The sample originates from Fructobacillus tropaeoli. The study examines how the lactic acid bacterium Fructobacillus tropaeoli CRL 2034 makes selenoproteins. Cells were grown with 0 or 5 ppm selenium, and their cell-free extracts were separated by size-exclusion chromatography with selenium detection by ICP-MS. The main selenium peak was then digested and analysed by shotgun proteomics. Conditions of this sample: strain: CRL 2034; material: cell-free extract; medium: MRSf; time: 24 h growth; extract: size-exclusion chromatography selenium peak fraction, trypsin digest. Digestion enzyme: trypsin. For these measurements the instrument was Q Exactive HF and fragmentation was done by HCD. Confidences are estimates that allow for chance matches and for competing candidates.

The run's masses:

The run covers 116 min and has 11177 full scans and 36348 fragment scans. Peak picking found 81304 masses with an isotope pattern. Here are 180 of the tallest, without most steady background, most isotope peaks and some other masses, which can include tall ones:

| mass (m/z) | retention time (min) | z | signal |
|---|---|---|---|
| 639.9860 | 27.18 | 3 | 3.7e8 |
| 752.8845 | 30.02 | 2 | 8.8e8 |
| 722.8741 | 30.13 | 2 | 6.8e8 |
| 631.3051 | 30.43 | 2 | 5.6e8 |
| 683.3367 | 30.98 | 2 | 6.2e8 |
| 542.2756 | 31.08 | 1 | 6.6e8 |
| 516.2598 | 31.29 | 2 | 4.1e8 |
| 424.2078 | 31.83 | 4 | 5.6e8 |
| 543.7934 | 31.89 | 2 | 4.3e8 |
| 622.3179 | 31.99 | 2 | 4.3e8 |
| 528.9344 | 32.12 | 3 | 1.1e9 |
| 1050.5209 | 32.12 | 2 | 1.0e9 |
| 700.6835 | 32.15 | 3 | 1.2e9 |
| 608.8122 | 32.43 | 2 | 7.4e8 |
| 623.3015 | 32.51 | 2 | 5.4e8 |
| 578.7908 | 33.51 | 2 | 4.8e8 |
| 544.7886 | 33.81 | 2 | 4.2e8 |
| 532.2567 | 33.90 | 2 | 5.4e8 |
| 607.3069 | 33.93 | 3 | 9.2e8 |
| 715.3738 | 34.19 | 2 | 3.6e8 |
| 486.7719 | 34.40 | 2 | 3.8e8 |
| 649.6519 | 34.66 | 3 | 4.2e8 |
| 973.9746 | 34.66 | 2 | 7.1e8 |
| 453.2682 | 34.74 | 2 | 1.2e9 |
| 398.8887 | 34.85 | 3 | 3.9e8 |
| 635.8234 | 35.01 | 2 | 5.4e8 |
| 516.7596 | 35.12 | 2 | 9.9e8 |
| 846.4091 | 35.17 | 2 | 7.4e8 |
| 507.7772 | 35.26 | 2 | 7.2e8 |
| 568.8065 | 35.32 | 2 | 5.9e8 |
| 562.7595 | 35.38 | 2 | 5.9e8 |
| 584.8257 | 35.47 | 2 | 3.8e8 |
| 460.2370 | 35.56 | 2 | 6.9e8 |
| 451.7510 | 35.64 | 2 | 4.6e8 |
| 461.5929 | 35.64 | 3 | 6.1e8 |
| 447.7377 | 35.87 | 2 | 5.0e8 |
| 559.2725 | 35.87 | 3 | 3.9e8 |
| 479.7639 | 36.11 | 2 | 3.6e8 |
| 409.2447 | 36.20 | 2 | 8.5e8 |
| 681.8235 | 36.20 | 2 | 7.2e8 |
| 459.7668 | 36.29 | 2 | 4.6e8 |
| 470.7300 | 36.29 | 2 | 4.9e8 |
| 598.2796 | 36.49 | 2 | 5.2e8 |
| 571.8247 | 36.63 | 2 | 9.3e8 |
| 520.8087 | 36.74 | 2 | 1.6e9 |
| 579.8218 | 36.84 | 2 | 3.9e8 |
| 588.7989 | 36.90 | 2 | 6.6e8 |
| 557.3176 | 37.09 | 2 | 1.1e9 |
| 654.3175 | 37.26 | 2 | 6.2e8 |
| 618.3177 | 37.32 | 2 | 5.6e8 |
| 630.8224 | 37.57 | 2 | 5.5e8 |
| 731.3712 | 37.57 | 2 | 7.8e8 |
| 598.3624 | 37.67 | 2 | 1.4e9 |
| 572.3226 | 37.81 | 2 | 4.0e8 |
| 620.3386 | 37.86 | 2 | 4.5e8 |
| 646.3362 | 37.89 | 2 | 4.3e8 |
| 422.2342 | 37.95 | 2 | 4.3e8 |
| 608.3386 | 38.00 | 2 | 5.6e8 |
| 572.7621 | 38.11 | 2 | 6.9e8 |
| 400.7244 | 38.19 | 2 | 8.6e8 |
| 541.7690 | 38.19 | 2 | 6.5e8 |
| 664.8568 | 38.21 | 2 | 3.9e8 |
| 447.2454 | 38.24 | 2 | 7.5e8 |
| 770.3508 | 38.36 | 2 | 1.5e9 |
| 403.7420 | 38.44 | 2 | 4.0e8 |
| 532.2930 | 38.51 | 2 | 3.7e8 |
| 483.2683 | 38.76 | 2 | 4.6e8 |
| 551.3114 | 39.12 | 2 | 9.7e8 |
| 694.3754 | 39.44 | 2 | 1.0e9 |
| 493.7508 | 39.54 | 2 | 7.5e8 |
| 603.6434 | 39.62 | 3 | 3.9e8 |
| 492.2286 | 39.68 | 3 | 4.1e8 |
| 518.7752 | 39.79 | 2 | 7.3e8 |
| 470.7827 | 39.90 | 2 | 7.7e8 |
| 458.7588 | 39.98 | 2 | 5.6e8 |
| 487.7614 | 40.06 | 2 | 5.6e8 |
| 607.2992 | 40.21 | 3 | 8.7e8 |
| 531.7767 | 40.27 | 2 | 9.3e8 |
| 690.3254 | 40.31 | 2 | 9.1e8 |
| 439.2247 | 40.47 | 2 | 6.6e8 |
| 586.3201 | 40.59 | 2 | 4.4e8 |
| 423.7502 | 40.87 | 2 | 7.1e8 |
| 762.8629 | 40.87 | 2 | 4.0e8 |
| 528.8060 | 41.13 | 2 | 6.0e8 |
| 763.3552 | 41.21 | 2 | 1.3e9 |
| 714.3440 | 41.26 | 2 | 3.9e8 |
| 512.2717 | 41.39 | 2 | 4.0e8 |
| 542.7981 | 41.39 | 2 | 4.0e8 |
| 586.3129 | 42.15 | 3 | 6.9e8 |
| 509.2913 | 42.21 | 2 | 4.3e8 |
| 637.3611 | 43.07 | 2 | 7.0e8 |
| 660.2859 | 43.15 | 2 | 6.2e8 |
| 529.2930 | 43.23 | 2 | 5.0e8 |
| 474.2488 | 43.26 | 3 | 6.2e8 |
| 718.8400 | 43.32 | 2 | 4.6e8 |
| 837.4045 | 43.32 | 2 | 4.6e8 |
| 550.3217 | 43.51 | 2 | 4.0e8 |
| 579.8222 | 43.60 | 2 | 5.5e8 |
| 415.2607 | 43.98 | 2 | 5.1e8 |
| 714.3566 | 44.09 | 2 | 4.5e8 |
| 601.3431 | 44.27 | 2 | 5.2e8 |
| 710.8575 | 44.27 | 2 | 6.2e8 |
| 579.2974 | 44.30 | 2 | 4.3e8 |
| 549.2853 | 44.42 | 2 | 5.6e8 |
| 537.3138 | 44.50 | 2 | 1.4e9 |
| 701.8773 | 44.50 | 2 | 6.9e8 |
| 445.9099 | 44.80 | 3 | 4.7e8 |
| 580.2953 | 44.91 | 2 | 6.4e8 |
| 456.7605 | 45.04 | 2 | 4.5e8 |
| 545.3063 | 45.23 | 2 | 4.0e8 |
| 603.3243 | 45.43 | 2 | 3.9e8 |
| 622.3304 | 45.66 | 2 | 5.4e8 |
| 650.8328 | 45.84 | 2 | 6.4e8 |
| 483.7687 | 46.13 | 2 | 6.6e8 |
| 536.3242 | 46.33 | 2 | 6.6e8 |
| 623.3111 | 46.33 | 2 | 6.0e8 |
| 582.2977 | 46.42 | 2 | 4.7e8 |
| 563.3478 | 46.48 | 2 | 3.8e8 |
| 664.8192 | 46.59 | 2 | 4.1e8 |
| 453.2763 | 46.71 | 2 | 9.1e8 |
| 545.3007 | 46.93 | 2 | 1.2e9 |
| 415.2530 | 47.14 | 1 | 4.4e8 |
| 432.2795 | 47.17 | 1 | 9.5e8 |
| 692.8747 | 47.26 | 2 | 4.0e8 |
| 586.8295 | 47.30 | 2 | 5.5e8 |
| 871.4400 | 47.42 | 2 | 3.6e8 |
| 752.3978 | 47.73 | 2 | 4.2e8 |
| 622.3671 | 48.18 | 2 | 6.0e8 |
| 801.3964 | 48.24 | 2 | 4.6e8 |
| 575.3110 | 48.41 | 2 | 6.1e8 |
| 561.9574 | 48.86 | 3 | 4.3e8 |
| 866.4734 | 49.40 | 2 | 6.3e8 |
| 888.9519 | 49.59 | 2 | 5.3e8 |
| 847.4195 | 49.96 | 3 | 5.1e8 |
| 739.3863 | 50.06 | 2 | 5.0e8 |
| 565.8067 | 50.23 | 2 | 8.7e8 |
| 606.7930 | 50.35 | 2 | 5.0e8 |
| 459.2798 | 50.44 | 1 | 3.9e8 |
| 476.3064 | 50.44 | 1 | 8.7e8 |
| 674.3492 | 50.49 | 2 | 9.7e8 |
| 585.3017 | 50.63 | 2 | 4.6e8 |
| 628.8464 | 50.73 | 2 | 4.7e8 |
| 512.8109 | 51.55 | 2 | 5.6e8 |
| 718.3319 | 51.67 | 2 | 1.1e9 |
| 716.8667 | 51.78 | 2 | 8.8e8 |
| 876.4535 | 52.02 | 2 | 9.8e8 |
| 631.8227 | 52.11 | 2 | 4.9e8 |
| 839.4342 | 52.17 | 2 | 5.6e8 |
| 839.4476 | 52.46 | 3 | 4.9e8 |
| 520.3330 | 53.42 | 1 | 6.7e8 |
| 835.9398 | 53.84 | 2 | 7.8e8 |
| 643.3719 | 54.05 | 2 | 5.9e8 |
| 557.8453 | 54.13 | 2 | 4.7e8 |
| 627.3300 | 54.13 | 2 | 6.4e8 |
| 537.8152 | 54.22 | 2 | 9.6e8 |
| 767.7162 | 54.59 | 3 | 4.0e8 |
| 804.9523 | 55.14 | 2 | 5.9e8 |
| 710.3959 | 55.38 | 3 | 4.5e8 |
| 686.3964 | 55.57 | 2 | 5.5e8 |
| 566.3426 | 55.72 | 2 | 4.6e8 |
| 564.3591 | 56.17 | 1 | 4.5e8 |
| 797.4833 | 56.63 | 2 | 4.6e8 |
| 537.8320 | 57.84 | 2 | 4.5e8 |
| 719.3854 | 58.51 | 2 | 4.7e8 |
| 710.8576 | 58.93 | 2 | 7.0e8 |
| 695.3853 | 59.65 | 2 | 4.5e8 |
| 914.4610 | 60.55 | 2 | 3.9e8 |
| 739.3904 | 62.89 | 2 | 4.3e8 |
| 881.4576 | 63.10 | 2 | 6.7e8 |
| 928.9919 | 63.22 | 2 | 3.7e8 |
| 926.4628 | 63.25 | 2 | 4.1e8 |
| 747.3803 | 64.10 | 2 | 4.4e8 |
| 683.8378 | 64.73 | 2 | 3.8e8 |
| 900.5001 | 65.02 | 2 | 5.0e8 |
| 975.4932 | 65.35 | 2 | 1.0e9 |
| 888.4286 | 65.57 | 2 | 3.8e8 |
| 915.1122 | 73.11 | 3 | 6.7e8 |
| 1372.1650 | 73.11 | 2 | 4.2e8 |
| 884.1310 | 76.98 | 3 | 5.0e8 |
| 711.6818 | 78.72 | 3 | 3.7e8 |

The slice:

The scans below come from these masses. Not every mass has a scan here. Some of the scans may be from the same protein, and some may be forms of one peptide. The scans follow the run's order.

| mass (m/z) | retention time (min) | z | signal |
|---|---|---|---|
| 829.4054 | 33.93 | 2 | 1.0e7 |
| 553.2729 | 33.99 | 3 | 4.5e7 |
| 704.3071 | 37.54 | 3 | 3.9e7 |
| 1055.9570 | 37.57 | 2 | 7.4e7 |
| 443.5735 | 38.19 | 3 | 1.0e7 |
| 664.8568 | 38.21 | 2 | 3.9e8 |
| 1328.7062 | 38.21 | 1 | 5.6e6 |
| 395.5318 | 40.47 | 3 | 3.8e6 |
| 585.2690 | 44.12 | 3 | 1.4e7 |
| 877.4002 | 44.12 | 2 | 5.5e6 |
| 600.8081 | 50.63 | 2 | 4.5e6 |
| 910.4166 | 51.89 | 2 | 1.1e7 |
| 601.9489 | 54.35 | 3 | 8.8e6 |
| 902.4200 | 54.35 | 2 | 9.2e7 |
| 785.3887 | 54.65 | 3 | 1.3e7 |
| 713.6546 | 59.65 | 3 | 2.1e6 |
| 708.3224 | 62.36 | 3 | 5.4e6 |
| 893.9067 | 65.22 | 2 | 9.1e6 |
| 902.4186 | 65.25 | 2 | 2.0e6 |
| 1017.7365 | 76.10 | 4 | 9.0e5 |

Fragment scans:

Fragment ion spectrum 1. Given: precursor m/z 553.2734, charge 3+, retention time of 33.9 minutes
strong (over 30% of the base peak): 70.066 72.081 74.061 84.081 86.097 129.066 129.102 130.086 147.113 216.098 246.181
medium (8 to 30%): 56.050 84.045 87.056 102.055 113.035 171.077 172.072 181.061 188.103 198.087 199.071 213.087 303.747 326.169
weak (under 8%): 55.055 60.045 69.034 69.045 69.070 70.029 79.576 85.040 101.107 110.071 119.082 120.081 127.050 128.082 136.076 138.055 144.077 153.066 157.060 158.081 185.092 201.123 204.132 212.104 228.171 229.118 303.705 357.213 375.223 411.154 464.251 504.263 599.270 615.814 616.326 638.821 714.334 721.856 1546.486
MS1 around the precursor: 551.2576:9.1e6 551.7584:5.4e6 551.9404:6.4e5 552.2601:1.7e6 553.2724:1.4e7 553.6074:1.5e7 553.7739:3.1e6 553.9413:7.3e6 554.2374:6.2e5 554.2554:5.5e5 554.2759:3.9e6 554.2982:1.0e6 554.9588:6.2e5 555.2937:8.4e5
Rank 1: TNPDLLNRDDEEVK, probability 0.90
Source protein: DNA-directed RNA polymerase subunit beta (rpoB, A0A3F3HHE0)
Peak identities: 74.06 y1++ | 70.07 Imm-P | 147.11 y1+ | 86.10 Imm-L/I | 72.08 Imm-V | 216.10 b2+ | 246.18 y2+ | 129.10 y1-H2O+ | 130.09 y1-NH3+ | 84.08 Imm-K-NH3 | 213.09 int PD | 199.07 b2-NH3+ | 188.10 a2+ | 84.05 Imm-E-H2O | 102.06 Imm-E | 87.06 Imm-N | 326.17 int PDL | 198.09 b2-H2O+ | 185.09 int PD-CO | 201.12 int DL-CO | 615.81 y10++ | 229.12 int DL | 504.26 y4+ | 357.21 y3-H2O+ | 228.17 y2-H2O+ | 375.22 y3+ | 721.86 y12++ | 101.11 Imm-K | 411.15 b4-NH3+ | 212.10 int NP

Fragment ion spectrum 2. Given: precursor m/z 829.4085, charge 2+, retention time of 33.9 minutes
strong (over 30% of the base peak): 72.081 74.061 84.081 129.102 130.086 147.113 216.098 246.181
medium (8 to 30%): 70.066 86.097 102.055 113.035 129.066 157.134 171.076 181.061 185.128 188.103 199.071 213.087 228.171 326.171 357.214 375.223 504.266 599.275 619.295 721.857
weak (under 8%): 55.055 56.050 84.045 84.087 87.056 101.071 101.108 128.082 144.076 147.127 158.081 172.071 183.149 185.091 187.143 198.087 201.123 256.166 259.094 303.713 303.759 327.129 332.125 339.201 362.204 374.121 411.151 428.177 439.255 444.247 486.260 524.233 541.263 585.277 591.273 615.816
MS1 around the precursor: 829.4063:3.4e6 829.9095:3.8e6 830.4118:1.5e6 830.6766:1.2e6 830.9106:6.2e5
The same neutral mass as scan 1, at another charge and at about the same time. Shared peaks include that scan's b2+, y1+, y2+, y3+, y4+, y10++ and y12++.
Rank 1: TNPDLLNRDDEEVK, probability 0.99
Source protein: DNA-directed RNA polymerase subunit beta (rpoB, A0A3F3HHE0)
Peak identities: 147.11 y1+ | 216.10 b2+ | 246.18 y2+ | 129.10 y1-H2O+ | 72.08 Imm-V | 130.09 y1-NH3+ | 84.08 Imm-K-NH3 | 74.06 a1+ | 86.10 Imm-L/I | 70.07 Imm-P | 213.09 int PD | 326.17 int PDL | 504.27 y4+ | 357.21 y3-H2O+ | 188.10 a2+ | 199.07 b2-NH3+ | 228.17 y2-H2O+ | 102.06 Imm-E | 375.22 y3+ | 721.86 y12++ | 619.30 y5+ | 84.05 Imm-E-H2O | 87.06 Imm-N | 486.26 y4-H2O+ | 411.15 b4-NH3+ | 198.09 b2-H2O+ | 615.82 y10++ | 428.18 b4+ | 101.11 Imm-K | 185.09 int PD-CO | 374.12 int DEE | 541.26 b5+ | 439.26 int PDLL | 259.09 int EE | 327.13 int NPD | 524.23 b5-NH3+

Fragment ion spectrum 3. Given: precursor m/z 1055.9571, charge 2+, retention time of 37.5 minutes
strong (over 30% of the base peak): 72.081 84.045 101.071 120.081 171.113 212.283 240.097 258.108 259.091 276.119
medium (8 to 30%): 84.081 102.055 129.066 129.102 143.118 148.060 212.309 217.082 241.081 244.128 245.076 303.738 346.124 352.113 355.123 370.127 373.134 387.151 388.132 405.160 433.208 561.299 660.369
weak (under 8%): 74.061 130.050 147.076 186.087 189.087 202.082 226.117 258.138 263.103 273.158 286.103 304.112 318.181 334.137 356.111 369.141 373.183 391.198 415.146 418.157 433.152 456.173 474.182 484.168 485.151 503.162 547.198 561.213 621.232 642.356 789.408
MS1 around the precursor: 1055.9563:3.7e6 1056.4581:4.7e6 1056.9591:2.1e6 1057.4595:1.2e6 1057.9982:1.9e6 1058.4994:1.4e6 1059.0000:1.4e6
Rank 1: VAFDKVEEDAGQNSTDEQE, probability 0.99
Source protein: DNA-directed RNA polymerase subunit beta (rpoB, A0A3F3HHE0)
Peak identities: 258.11 y2-H2O+ | 259.09 y2-NH3+ | 276.12 y2+ | 72.08 Imm-V | 171.11 b2+ | 120.08 Imm-F | 101.07 Imm-Q | 84.05 Imm-E-H2O | 143.12 a2+ | 245.08 int ED | 148.06 y1+ | 217.08 int TD | 84.08 Imm-K-NH3 | 660.37 b6+ | 244.13 int DK | 433.21 b4+ | 373.13 int DEQ | 387.15 y3-H2O+ | 388.13 y3-NH3+ | 405.16 y3+ | 346.12 int TDE | 355.12 int DEQ-H2O | 129.07 int AG | 102.06 Imm-E | 561.30 b5+ | 286.10 int STD-H2O | 391.20 int FDK | 130.05 y1-H2O+ | 304.11 int STD | 474.18 int TDEQ | 202.08 int NS | 642.36 b6-H2O+ | 789.41 b7+ | 334.14 int AFD | 186.09 int GQ | 503.16 y4-NH3+ | 621.23 y5+ | 318.18 b3+ | 418.16 int NSTD | 263.10 int FD | 189.09 int ST | 74.06 Imm-T

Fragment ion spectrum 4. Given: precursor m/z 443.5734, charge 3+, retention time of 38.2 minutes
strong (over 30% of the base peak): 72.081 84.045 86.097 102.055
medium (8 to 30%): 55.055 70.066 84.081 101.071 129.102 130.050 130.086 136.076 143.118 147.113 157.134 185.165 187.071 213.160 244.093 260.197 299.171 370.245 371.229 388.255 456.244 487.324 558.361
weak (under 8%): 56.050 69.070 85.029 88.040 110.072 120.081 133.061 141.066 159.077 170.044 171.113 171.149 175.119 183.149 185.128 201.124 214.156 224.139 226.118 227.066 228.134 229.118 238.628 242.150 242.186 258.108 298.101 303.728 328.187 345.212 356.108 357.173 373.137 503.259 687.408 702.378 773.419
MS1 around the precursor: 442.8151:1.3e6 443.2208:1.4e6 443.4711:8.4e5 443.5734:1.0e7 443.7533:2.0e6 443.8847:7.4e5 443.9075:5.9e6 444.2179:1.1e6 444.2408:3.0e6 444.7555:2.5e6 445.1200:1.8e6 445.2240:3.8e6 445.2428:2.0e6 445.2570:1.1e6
Rank 1: VLDQEGEAVQLK, probability 0.99
Source protein: DNA-directed RNA polymerase subunit beta (rpoB, A0A3F3HHE0)
Peak identities: 86.10 Imm-L/I | 72.08 Imm-V | 102.06 Imm-E | 84.05 Imm-E-H2O | 185.17 a2+ | 129.10 y1-H2O+ | 558.36 y5+ | 213.16 b2+ | 101.07 Imm-Q | 147.11 y1+ | 260.20 y2+ | 487.32 y4+ | 388.26 y3+ | 187.07 int EG | 371.23 y3-NH3+ | 84.08 Imm-K-NH3 | 299.17 int AVQ | 244.09 int DQ | 370.25 y3-H2O+ | 143.12 int AV-CO | 130.09 y1-NH3+ | 456.24 b4+ | 228.13 int VQ | 171.11 int AV | 328.19 b3+ | 258.11 int QE | 242.15 int QL | 88.04 Imm-D | 201.12 int LD-CO | 373.14 int DQE | 229.12 int LD | 159.08 int EG-CO | 687.41 y6+ | 242.19 y2-H2O+ | 214.16 int QL-CO

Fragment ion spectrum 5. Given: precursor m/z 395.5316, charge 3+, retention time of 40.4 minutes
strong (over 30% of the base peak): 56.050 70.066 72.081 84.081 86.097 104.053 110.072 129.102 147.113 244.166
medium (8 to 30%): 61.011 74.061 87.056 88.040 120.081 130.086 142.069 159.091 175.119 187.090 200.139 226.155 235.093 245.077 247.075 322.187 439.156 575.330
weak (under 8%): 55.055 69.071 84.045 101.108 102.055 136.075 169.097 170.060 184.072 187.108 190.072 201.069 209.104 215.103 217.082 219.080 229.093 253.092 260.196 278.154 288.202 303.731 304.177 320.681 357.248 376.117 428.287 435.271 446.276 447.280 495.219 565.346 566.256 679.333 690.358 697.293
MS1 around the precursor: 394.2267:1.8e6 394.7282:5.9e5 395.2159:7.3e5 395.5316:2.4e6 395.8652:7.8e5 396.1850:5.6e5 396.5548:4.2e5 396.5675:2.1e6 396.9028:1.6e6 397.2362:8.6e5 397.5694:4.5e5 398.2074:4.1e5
Rank 1: MMDELHALPK, probability 0.99
Source protein: Deoxyadenosine/deoxycytidine kinase (Dck) (FTRO_0022040, A0A3F3HEP2)
Peak identities: 104.05 Imm-M | 86.10 Imm-L/I | 147.11 y1+ | 84.08 Imm-K-NH3 | 70.07 Imm-P | 244.17 y2+ | 110.07 Imm-H | 129.10 y1-H2O+ | 130.09 y1-NH3+ | 74.06 y1++ | 88.04 Imm-D | 322.19 int LHA | 245.08 b2-H2O+ | 235.09 a2+ | 247.08 int MD | 226.16 y2-H2O+ | 84.05 Imm-E-H2O | 209.10 int HA | 428.29 y4+ | 102.06 Imm-E | 565.35 y5+ | 376.12 int MDE | 219.08 int MD-CO | 357.25 y3+ | 101.11 Imm-K | 495.22 int DELH | 435.27 int LHAL

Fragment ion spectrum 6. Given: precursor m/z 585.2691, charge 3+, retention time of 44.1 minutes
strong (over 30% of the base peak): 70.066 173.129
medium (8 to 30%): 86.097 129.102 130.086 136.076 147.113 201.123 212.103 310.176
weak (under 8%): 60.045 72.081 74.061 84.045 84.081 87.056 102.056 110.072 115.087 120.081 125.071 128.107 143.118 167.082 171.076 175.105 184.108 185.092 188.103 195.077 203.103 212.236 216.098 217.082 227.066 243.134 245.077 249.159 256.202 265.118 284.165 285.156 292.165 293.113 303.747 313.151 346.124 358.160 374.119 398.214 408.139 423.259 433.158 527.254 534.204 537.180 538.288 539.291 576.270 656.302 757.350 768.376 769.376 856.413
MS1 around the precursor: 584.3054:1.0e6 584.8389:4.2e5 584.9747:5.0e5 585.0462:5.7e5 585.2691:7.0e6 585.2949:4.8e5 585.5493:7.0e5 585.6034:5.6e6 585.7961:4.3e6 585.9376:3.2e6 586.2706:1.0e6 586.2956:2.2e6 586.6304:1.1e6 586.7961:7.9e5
Rank 1: SIYEDELFTEENHK, probability 0.90
Source protein: Deoxyadenosine/deoxycytidine kinase (Dck) (FTRO_0022040, A0A3F3HEP2)
Peak identities: 173.13 a2+ | 136.08 Imm-Y | 86.10 Imm-L/I | 147.11 y1+ | 129.10 y1-H2O+ | 130.09 y1-NH3+ | 201.12 b2+ | 84.08 Imm-K-NH3 | 120.08 Imm-F | 87.06 Imm-N | 408.14 int YED | 60.05 a1+ | 74.06 y1++ | 358.16 int DEL | 84.05 Imm-E-H2O | 110.07 Imm-H | 374.12 int EDE | 102.06 Imm-E | 757.35 y6+ | 527.25 y4+ | 656.30 y5+ | 537.18 int YEDE | 398.21 y3+

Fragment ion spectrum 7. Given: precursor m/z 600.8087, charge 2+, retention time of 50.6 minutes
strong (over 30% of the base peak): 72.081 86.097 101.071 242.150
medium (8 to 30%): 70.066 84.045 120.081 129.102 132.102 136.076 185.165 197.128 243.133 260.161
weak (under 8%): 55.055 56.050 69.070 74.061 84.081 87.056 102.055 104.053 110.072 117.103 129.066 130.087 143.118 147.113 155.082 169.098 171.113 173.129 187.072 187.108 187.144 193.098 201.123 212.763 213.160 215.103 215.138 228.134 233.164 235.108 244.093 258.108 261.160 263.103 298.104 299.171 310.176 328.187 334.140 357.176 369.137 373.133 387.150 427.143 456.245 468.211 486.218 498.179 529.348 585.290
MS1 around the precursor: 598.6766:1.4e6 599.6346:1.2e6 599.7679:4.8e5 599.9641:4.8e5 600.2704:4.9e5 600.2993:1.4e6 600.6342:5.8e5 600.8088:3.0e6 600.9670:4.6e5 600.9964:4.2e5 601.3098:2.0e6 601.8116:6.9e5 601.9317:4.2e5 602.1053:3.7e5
Compared with scan 4, this peptide measures about 128.10 Da lighter. Shared peaks include scan 4's b2+, b3+ and b4+. Moved by the same mass: that scan's y2+ to 132.10 (y1+ here), y3+ to 260.16 (y2+ here).
Rank 1: VLDQEGEAVQL, probability 0.99
Source protein: DNA-directed RNA polymerase subunit beta (rpoB, A0A3F3HHE0)
Peak identities: 72.08 Imm-V | 86.10 Imm-L/I | 242.15 y2-H2O+ | 101.07 Imm-Q | 243.13 y2-NH3+ | 84.05 Imm-E-H2O | 132.10 y1+ | 260.16 y2+ | 185.17 a2+ | 228.13 int VQ | 258.11 int QE | 213.16 b2+ | 143.12 int AV-CO | 244.09 int DQ | 310.18 b3-H2O+ | 171.11 int AV | 187.07 int EG | 373.13 int DQE | 357.18 int LDQ | 486.22 int LDQE | 102.06 Imm-E | 585.29 b5+ | 456.25 b4+ | 328.19 b3+ | 299.17 int AVQ | 387.15 int EGEA

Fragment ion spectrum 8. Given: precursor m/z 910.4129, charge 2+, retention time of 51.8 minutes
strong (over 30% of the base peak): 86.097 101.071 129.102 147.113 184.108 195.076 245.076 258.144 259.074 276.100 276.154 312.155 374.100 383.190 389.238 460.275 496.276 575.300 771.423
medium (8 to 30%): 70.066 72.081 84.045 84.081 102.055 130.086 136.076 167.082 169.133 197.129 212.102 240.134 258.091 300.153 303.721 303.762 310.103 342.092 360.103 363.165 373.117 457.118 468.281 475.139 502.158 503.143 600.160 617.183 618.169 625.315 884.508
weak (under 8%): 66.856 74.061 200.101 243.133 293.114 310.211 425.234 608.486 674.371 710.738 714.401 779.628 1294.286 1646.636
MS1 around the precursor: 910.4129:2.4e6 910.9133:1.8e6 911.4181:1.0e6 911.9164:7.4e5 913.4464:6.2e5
Rank 1: QM[Oxidation]DEDDSVLPVDALEK, probability 0.99
Source protein: DNA-directed RNA polymerase subunit beta (rpoB, A0A3F3HHE0)
Peak identities: 771.42 y7+ | 374.10 b3-NH3+ | 259.07 b2-NH3+ | 460.28 y4+ | 312.16 int PVD | 245.08 int DE | 86.10 Imm-L/I | 383.19 int PVDA | 147.11 y1+ | 276.15 y2+ | 575.30 y5+ | 258.14 y2-H2O+ | 129.10 y1-H2O+ | 101.07 a1+ | 389.24 y3+ | 496.28 int PVDAL | 276.10 b2+ | 503.14 b4-NH3+ | 130.09 y1-NH3+ | 70.07 Imm-P | 360.10 int DED | 84.05 Imm-E-H2O | 84.08 Imm-K-NH3 | 618.17 b5-NH3+ | 258.09 b2-H2O+ | 625.32 int PVDALE | 884.51 y8+ | 617.18 b5-H2O+ | 72.08 Imm-V | 342.09 int DED-H2O | 373.12 b3-H2O+ | 300.15 int DAL | 212.10 b2-CH4SO+ | 502.16 b4-H2O+ | 102.06 Imm-E | 197.13 int PV | 169.13 int PV-CO | 243.13 int LE | 674.37 y6+ | 310.21 int VLP

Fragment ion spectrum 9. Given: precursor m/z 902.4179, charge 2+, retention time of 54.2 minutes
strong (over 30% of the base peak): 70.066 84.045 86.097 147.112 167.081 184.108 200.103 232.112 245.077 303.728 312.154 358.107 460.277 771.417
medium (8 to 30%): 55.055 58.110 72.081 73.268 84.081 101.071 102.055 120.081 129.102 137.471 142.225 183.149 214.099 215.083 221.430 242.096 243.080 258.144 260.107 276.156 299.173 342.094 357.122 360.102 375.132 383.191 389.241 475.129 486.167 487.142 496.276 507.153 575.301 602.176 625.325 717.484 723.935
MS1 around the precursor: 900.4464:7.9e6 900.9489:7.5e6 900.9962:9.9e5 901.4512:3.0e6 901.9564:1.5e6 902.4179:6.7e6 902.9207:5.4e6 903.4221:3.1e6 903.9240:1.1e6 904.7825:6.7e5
Against scan 8, this peptide measures about 15.99 Da lighter. Shared peaks include that scan's y1+, y2+, y3+, y4+, y5+ and y7+. Moved by the same mass: that scan's b2+ to 260.11.
Rank 1: QMDEDDSVLPVDALEK, probability 0.99
Source protein: DNA-directed RNA polymerase subunit beta (rpoB, A0A3F3HHE0)
Peak identities: 771.42 y7+ | 245.08 int DE | 147.11 y1+ | 232.11 a2+ | 84.05 Imm-E-H2O | 358.11 b3-NH3+ | 86.10 Imm-L/I | 70.07 Imm-P | 460.28 y4+ | 312.15 int PVD | 383.19 int PVDA | 101.07 a1+ | 243.08 b2-NH3+ | 260.11 b2+ | 276.16 y2+ | 258.14 y2-H2O+ | 496.28 int PVDAL | 575.30 y5+ | 360.10 int DED | 389.24 y3+ | 72.08 Imm-V | 129.10 y1-H2O+ | 102.06 Imm-E | 342.09 int DED-H2O | 357.12 b3-H2O+ | 487.14 b4-NH3+ | 486.17 b4-H2O+ | 84.08 Imm-K-NH3 | 242.10 b2-H2O+ | 602.18 b5-NH3+ | 475.13 int DEDD | 375.13 b3+

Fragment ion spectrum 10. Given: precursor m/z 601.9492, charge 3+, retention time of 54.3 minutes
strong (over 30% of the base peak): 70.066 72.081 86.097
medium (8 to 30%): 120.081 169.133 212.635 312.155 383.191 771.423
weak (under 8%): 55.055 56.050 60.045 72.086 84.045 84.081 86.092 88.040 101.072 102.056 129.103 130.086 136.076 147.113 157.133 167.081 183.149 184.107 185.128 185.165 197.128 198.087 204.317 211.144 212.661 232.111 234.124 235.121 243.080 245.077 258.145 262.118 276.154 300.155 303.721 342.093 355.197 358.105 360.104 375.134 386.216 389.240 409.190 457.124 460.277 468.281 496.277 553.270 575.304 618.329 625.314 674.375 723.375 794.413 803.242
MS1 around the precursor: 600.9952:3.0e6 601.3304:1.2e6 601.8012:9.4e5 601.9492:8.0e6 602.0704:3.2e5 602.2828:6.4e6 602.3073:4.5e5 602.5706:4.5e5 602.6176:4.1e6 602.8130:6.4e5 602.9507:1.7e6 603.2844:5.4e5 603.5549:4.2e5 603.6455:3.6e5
The same neutral mass as scan 9, at another charge and at about the same time. Recurring here: scan 9's b3+, y1+, y2+, y3+, y4+, y5+ and y7+.
Rank 1: QMDEDDSVLPVDALEK, probability 0.99
Source protein: DNA-directed RNA polymerase subunit beta (rpoB, A0A3F3HHE0)
Peak identities: 86.10 Imm-L/I | 72.08 Imm-V | 70.07 Imm-P | 771.42 y7+ | 383.19 int PVDA | 169.13 int PV-CO | 312.16 int PVD | 460.28 y4+ | 183.15 int LP-CO | 386.22 y7++ | 575.30 y5+ | 245.08 int DE | 197.13 int PV | 129.10 y1-H2O+ | 147.11 y1+ | 276.15 y2+ | 674.38 y6+ | 60.05 Imm-S | 389.24 y3+ | 101.07 a1+ | 88.04 Imm-D | 84.08 Imm-K-NH3 | 211.14 int LP | 258.15 y2-H2O+ | 496.28 int PVDAL | 342.09 int DED-H2O | 130.09 y1-NH3+ | 360.10 int DED | 358.11 b3-NH3+ | 243.08 b2-NH3+ | 102.06 Imm-E | 300.16 int DAL | 84.05 Imm-E-H2O | 375.13 b3+ | 157.13 int AL-CO | 185.13 int AL | 232.11 a2+
Probably mixed in: NFFAGLGYSAR (2+), giving 262.12 b2+ | 409.19 b3+ | 553.27 y5+ | 723.38 y7+ | 794.41 y8+

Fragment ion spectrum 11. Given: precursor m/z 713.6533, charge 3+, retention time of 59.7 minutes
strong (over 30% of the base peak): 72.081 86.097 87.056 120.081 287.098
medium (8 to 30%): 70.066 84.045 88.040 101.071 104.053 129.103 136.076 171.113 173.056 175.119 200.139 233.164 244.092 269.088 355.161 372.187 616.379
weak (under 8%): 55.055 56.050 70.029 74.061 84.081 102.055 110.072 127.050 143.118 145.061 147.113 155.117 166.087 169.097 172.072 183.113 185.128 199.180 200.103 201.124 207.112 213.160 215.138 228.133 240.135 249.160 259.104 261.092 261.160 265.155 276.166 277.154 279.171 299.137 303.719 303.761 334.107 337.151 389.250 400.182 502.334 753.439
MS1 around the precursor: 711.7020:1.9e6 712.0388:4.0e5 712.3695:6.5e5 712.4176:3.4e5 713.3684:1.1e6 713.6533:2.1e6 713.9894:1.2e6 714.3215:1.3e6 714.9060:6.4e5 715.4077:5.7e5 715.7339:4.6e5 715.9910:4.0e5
Rank 1: DGNISDMEM[Oxidation]DVYHNLLTR, probability 0.60; or DGNISDM[Oxidation]EMDVYHNLLTR, probability 0.35
Source protein: Deoxyadenosine/deoxycytidine kinase (Dck) (FTRO_0022040, A0A3F3HEP2)
Peak identities for the leading candidate: 86.10 Imm-L/I | 87.06 Imm-N | 287.10 b3+ | 72.08 Imm-V | 173.06 b2+ | 136.08 Imm-Y | 88.04 a1+ | 200.14 int NI-CO | 104.05 Imm-M | 269.09 b3-H2O+ | 175.12 y1+ | 616.38 y5+ | 84.05 Imm-E-H2O | 372.19 a4+ | 276.17 y2+ | 110.07 Imm-H | 145.06 a2+ | 259.10 a3+ | 102.06 Imm-E | 389.25 y3+ | 74.06 Imm-T | 201.12 int IS | 172.07 int GN | 334.11 int SDM | 753.44 y6+ | 228.13 int NI | 400.18 b4+ | 502.33 y4+ | 183.11 int IS-H2O | 261.09 int ME | 215.14 int LT

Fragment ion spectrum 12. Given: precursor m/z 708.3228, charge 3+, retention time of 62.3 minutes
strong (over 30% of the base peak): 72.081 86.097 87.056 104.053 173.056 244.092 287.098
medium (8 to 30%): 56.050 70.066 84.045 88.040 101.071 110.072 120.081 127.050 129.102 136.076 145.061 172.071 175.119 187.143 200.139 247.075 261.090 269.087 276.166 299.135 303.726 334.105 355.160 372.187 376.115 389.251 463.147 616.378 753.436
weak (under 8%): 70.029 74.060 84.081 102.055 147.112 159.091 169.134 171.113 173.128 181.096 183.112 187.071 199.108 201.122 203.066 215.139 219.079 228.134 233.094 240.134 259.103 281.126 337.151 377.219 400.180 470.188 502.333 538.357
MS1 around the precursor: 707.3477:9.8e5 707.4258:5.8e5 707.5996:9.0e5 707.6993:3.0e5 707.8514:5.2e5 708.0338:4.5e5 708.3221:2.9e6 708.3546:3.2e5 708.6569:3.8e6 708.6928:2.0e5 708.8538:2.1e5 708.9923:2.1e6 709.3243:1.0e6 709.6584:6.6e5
Rank 1: DGNISDMEMDVYHNLLTR, probability 0.99
Source protein: Deoxyadenosine/deoxycytidine kinase (Dck) (FTRO_0022040, A0A3F3HEP2)
Peak identities: 86.10 Imm-L/I | 87.06 Imm-N | 287.10 b3+ | 72.08 Imm-V | 104.05 Imm-M | 173.06 b2+ | 88.04 a1+ | 269.09 b3-H2O+ | 175.12 y1+ | 136.08 Imm-Y | 616.38 y5+ | 110.07 Imm-H | 200.14 int NI-CO | 261.09 int ME | 376.12 int DME | 145.06 a2+ | 372.19 a4+ | 172.07 int GN | 463.15 int SDME | 247.08 int DM | 753.44 y6+ | 187.14 int LT-CO | 389.25 y3+ | 276.17 y2+ | 84.05 Imm-E-H2O | 334.11 int SDM | 203.07 int SD | 400.18 b4+ | 259.10 a3+ | 502.33 y4+ | 219.08 int DM-CO | 228.13 int NI | 201.12 int IS | 173.13 int IS-CO | 233.09 int ME-CO | 215.14 int LT | 183.11 int IS-H2O | 74.06 Imm-T | 102.06 Imm-E | 377.22 y6++ | 470.19 b5-NH3+

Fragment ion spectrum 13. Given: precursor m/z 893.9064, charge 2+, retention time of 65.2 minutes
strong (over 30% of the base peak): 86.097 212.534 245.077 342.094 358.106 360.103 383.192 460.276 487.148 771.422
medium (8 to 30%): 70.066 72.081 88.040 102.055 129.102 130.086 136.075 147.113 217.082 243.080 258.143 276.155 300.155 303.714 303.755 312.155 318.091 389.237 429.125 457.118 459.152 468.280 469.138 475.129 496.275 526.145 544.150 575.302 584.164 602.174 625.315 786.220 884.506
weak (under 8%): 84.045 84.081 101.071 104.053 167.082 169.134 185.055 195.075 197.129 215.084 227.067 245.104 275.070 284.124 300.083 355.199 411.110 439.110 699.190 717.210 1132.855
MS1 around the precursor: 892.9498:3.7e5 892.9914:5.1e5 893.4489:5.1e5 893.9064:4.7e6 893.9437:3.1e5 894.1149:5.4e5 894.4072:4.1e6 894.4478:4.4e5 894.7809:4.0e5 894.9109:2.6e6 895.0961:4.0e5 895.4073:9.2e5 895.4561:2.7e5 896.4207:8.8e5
Compared with scan 9, the neutral mass is about 17.02 Da lighter. Shared peaks include scan 9's y1+, y2+, y3+, y4+, y5+ and y7+. Moved by the same mass: that scan's b2+ to 243.08, b3+ to 358.11.
Rank 1: [Gln->pyro-Glu]-QMDEDDSVLPVDALEK, probability 0.99
Source protein: DNA-directed RNA polymerase subunit beta (rpoB, A0A3F3HHE0)
Peak identities: 245.08 int DE | 771.42 y7+ | 358.11 b3+ | 360.10 int DED | 86.10 Imm-L/I | 383.19 int PVDA | 487.15 b4+ | 460.28 y4+ | 342.09 int DED-H2O | 243.08 b2+ | 312.16 int PVD | 102.06 Imm-E | 602.17 b5+ | 147.11 y1+ | 389.24 y3+ | 575.30 y5+ | 72.08 Imm-V | 584.16 b5-H2O+ | 496.28 int PVDAL | 70.07 Imm-P | 625.32 int PVDALE | 884.51 y8+ | 276.16 y2+ | 475.13 int DEDD | 469.14 b4-H2O+ | 258.14 y2-H2O+ | 129.10 y1-H2O+ | 217.08 int DE-CO | 130.09 y1-NH3+ | 459.15 a4+ | 88.04 Imm-D | 300.16 int DAL | 318.09 int DDS | 786.22 b7-H2O+ | 215.08 a2+ | 300.08 int DDS-H2O | 84.05 a1+ | 84.08 Imm-K-NH3 | 197.13 int PV | 104.05 Imm-M | 169.13 int PV-CO | 101.07 Imm-Q | 699.19 b6-H2O+ | 227.07 int DE-H2O

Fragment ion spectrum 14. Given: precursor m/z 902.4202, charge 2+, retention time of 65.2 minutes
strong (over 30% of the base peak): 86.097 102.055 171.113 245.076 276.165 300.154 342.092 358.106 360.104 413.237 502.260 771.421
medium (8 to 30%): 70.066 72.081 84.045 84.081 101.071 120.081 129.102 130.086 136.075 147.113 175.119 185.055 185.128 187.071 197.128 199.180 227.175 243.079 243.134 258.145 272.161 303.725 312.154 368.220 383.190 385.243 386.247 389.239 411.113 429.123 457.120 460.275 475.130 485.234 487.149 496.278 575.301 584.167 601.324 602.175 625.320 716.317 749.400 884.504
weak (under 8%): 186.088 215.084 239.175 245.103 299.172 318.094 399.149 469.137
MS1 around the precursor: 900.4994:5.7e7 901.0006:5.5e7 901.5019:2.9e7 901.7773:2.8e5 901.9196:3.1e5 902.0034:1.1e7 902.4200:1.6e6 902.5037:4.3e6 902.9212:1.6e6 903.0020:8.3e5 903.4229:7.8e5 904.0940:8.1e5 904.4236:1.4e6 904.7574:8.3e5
The same neutral mass as scan 10, at another charge, but 11 min later. Shared peaks include that scan's y1+, y3+, y4+, y5+ and y7+.
Rank 1: QMDEDDSVLPVDALEK, probability 0.90
Source protein: DNA-directed RNA polymerase subunit beta (rpoB, A0A3F3HHE0)
Peak identities: 86.10 Imm-L/I | 300.15 int DAL | 771.42 y7+ | 358.11 b3-NH3+ | 360.10 int DED | 102.06 Imm-E | 342.09 int DED-H2O | 70.07 Imm-P | 487.15 b4-NH3+ | 72.08 Imm-V | 147.11 y1+ | 383.19 int PVDA | 602.18 b5-NH3+ | 575.30 y5+ | 460.28 y4+ | 243.08 b2-NH3+ | 496.28 int PVDAL | 884.50 y8+ | 312.15 int PVD | 389.24 y3+ | 129.10 y1-H2O+ | 475.13 int DEDD | 258.15 y2-H2O+ | 130.09 y1-NH3+ | 625.32 int PVDALE | 84.05 Imm-E-H2O | 101.07 a1+ | 84.08 Imm-K-NH3 | 318.09 int DDS

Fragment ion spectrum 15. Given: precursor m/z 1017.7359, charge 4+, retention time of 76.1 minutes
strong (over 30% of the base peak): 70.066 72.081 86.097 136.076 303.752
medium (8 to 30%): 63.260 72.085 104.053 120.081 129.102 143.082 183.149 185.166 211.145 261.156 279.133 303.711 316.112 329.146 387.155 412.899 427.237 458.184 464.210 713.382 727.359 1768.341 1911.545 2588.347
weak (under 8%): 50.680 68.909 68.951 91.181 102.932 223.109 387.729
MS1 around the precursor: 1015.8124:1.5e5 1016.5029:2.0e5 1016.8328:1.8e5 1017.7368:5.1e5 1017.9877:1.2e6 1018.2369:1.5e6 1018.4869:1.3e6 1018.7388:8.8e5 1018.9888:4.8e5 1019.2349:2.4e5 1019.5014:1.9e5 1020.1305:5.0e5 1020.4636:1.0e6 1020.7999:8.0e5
Rank 1: unknown

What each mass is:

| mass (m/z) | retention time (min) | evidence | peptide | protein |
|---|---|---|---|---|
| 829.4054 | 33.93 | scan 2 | TNPDLLNRDDEEVK | rpoB |
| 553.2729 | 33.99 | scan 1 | TNPDLLNRDDEEVK | rpoB |
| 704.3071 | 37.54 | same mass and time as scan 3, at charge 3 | VAFDKVEEDAGQNSTDEQE | rpoB |
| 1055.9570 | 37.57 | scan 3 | VAFDKVEEDAGQNSTDEQE | rpoB |
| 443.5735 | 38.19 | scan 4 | VLDQEGEAVQLK | rpoB |
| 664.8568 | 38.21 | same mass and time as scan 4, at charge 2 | VLDQEGEAVQLK | rpoB |
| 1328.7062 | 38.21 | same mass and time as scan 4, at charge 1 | VLDQEGEAVQLK | rpoB |
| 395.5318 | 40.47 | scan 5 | MMDELHALPK | Deoxyadenosine/deoxycytidine kinase (Dck) (A0A3F3HEP2) |
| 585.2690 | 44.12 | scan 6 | SIYEDELFTEENHK | Deoxyadenosine/deoxycytidine kinase (Dck) (A0A3F3HEP2) |
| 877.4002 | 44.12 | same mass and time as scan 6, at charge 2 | SIYEDELFTEENHK | Deoxyadenosine/deoxycytidine kinase (Dck) (A0A3F3HEP2) |
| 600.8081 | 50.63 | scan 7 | VLDQEGEAVQL | rpoB |
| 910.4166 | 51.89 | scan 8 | QM[Oxidation]DEDDSVLPVDALEK | rpoB |
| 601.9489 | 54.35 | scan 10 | QMDEDDSVLPVDALEK | rpoB |
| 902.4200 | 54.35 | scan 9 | QMDEDDSVLPVDALEK | rpoB |
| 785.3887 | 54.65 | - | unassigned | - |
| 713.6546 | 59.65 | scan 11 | DGNISDMEM[Oxidation]DVYHNLLTR (site uncertain) | Deoxyadenosine/deoxycytidine kinase (Dck) (A0A3F3HEP2) |
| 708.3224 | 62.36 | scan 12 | DGNISDMEMDVYHNLLTR | Deoxyadenosine/deoxycytidine kinase (Dck) (A0A3F3HEP2) |
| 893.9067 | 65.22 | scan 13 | [Gln->pyro-Glu]-QMDEDDSVLPVDALEK | rpoB |
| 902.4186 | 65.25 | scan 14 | QMDEDDSVLPVDALEK | rpoB |
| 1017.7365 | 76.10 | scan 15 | unassigned | - |

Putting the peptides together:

- Scans 1, 2, 3, 4, 7, 8, 9, 10, 13 and 14: 5 peptides of DNA-directed RNA polymerase subunit beta (rpoB, A0A3F3HHE0). These scans cover residues 1142-1169 and 1173-1205 of its 1205 residues.
- Scans 5, 6, 11 and 12: 3 peptides of Deoxyadenosine/deoxycytidine kinase (Dck) (FTRO_0022040, A0A3F3HEP2). These scans cover residues 79-120 of its 210 residues.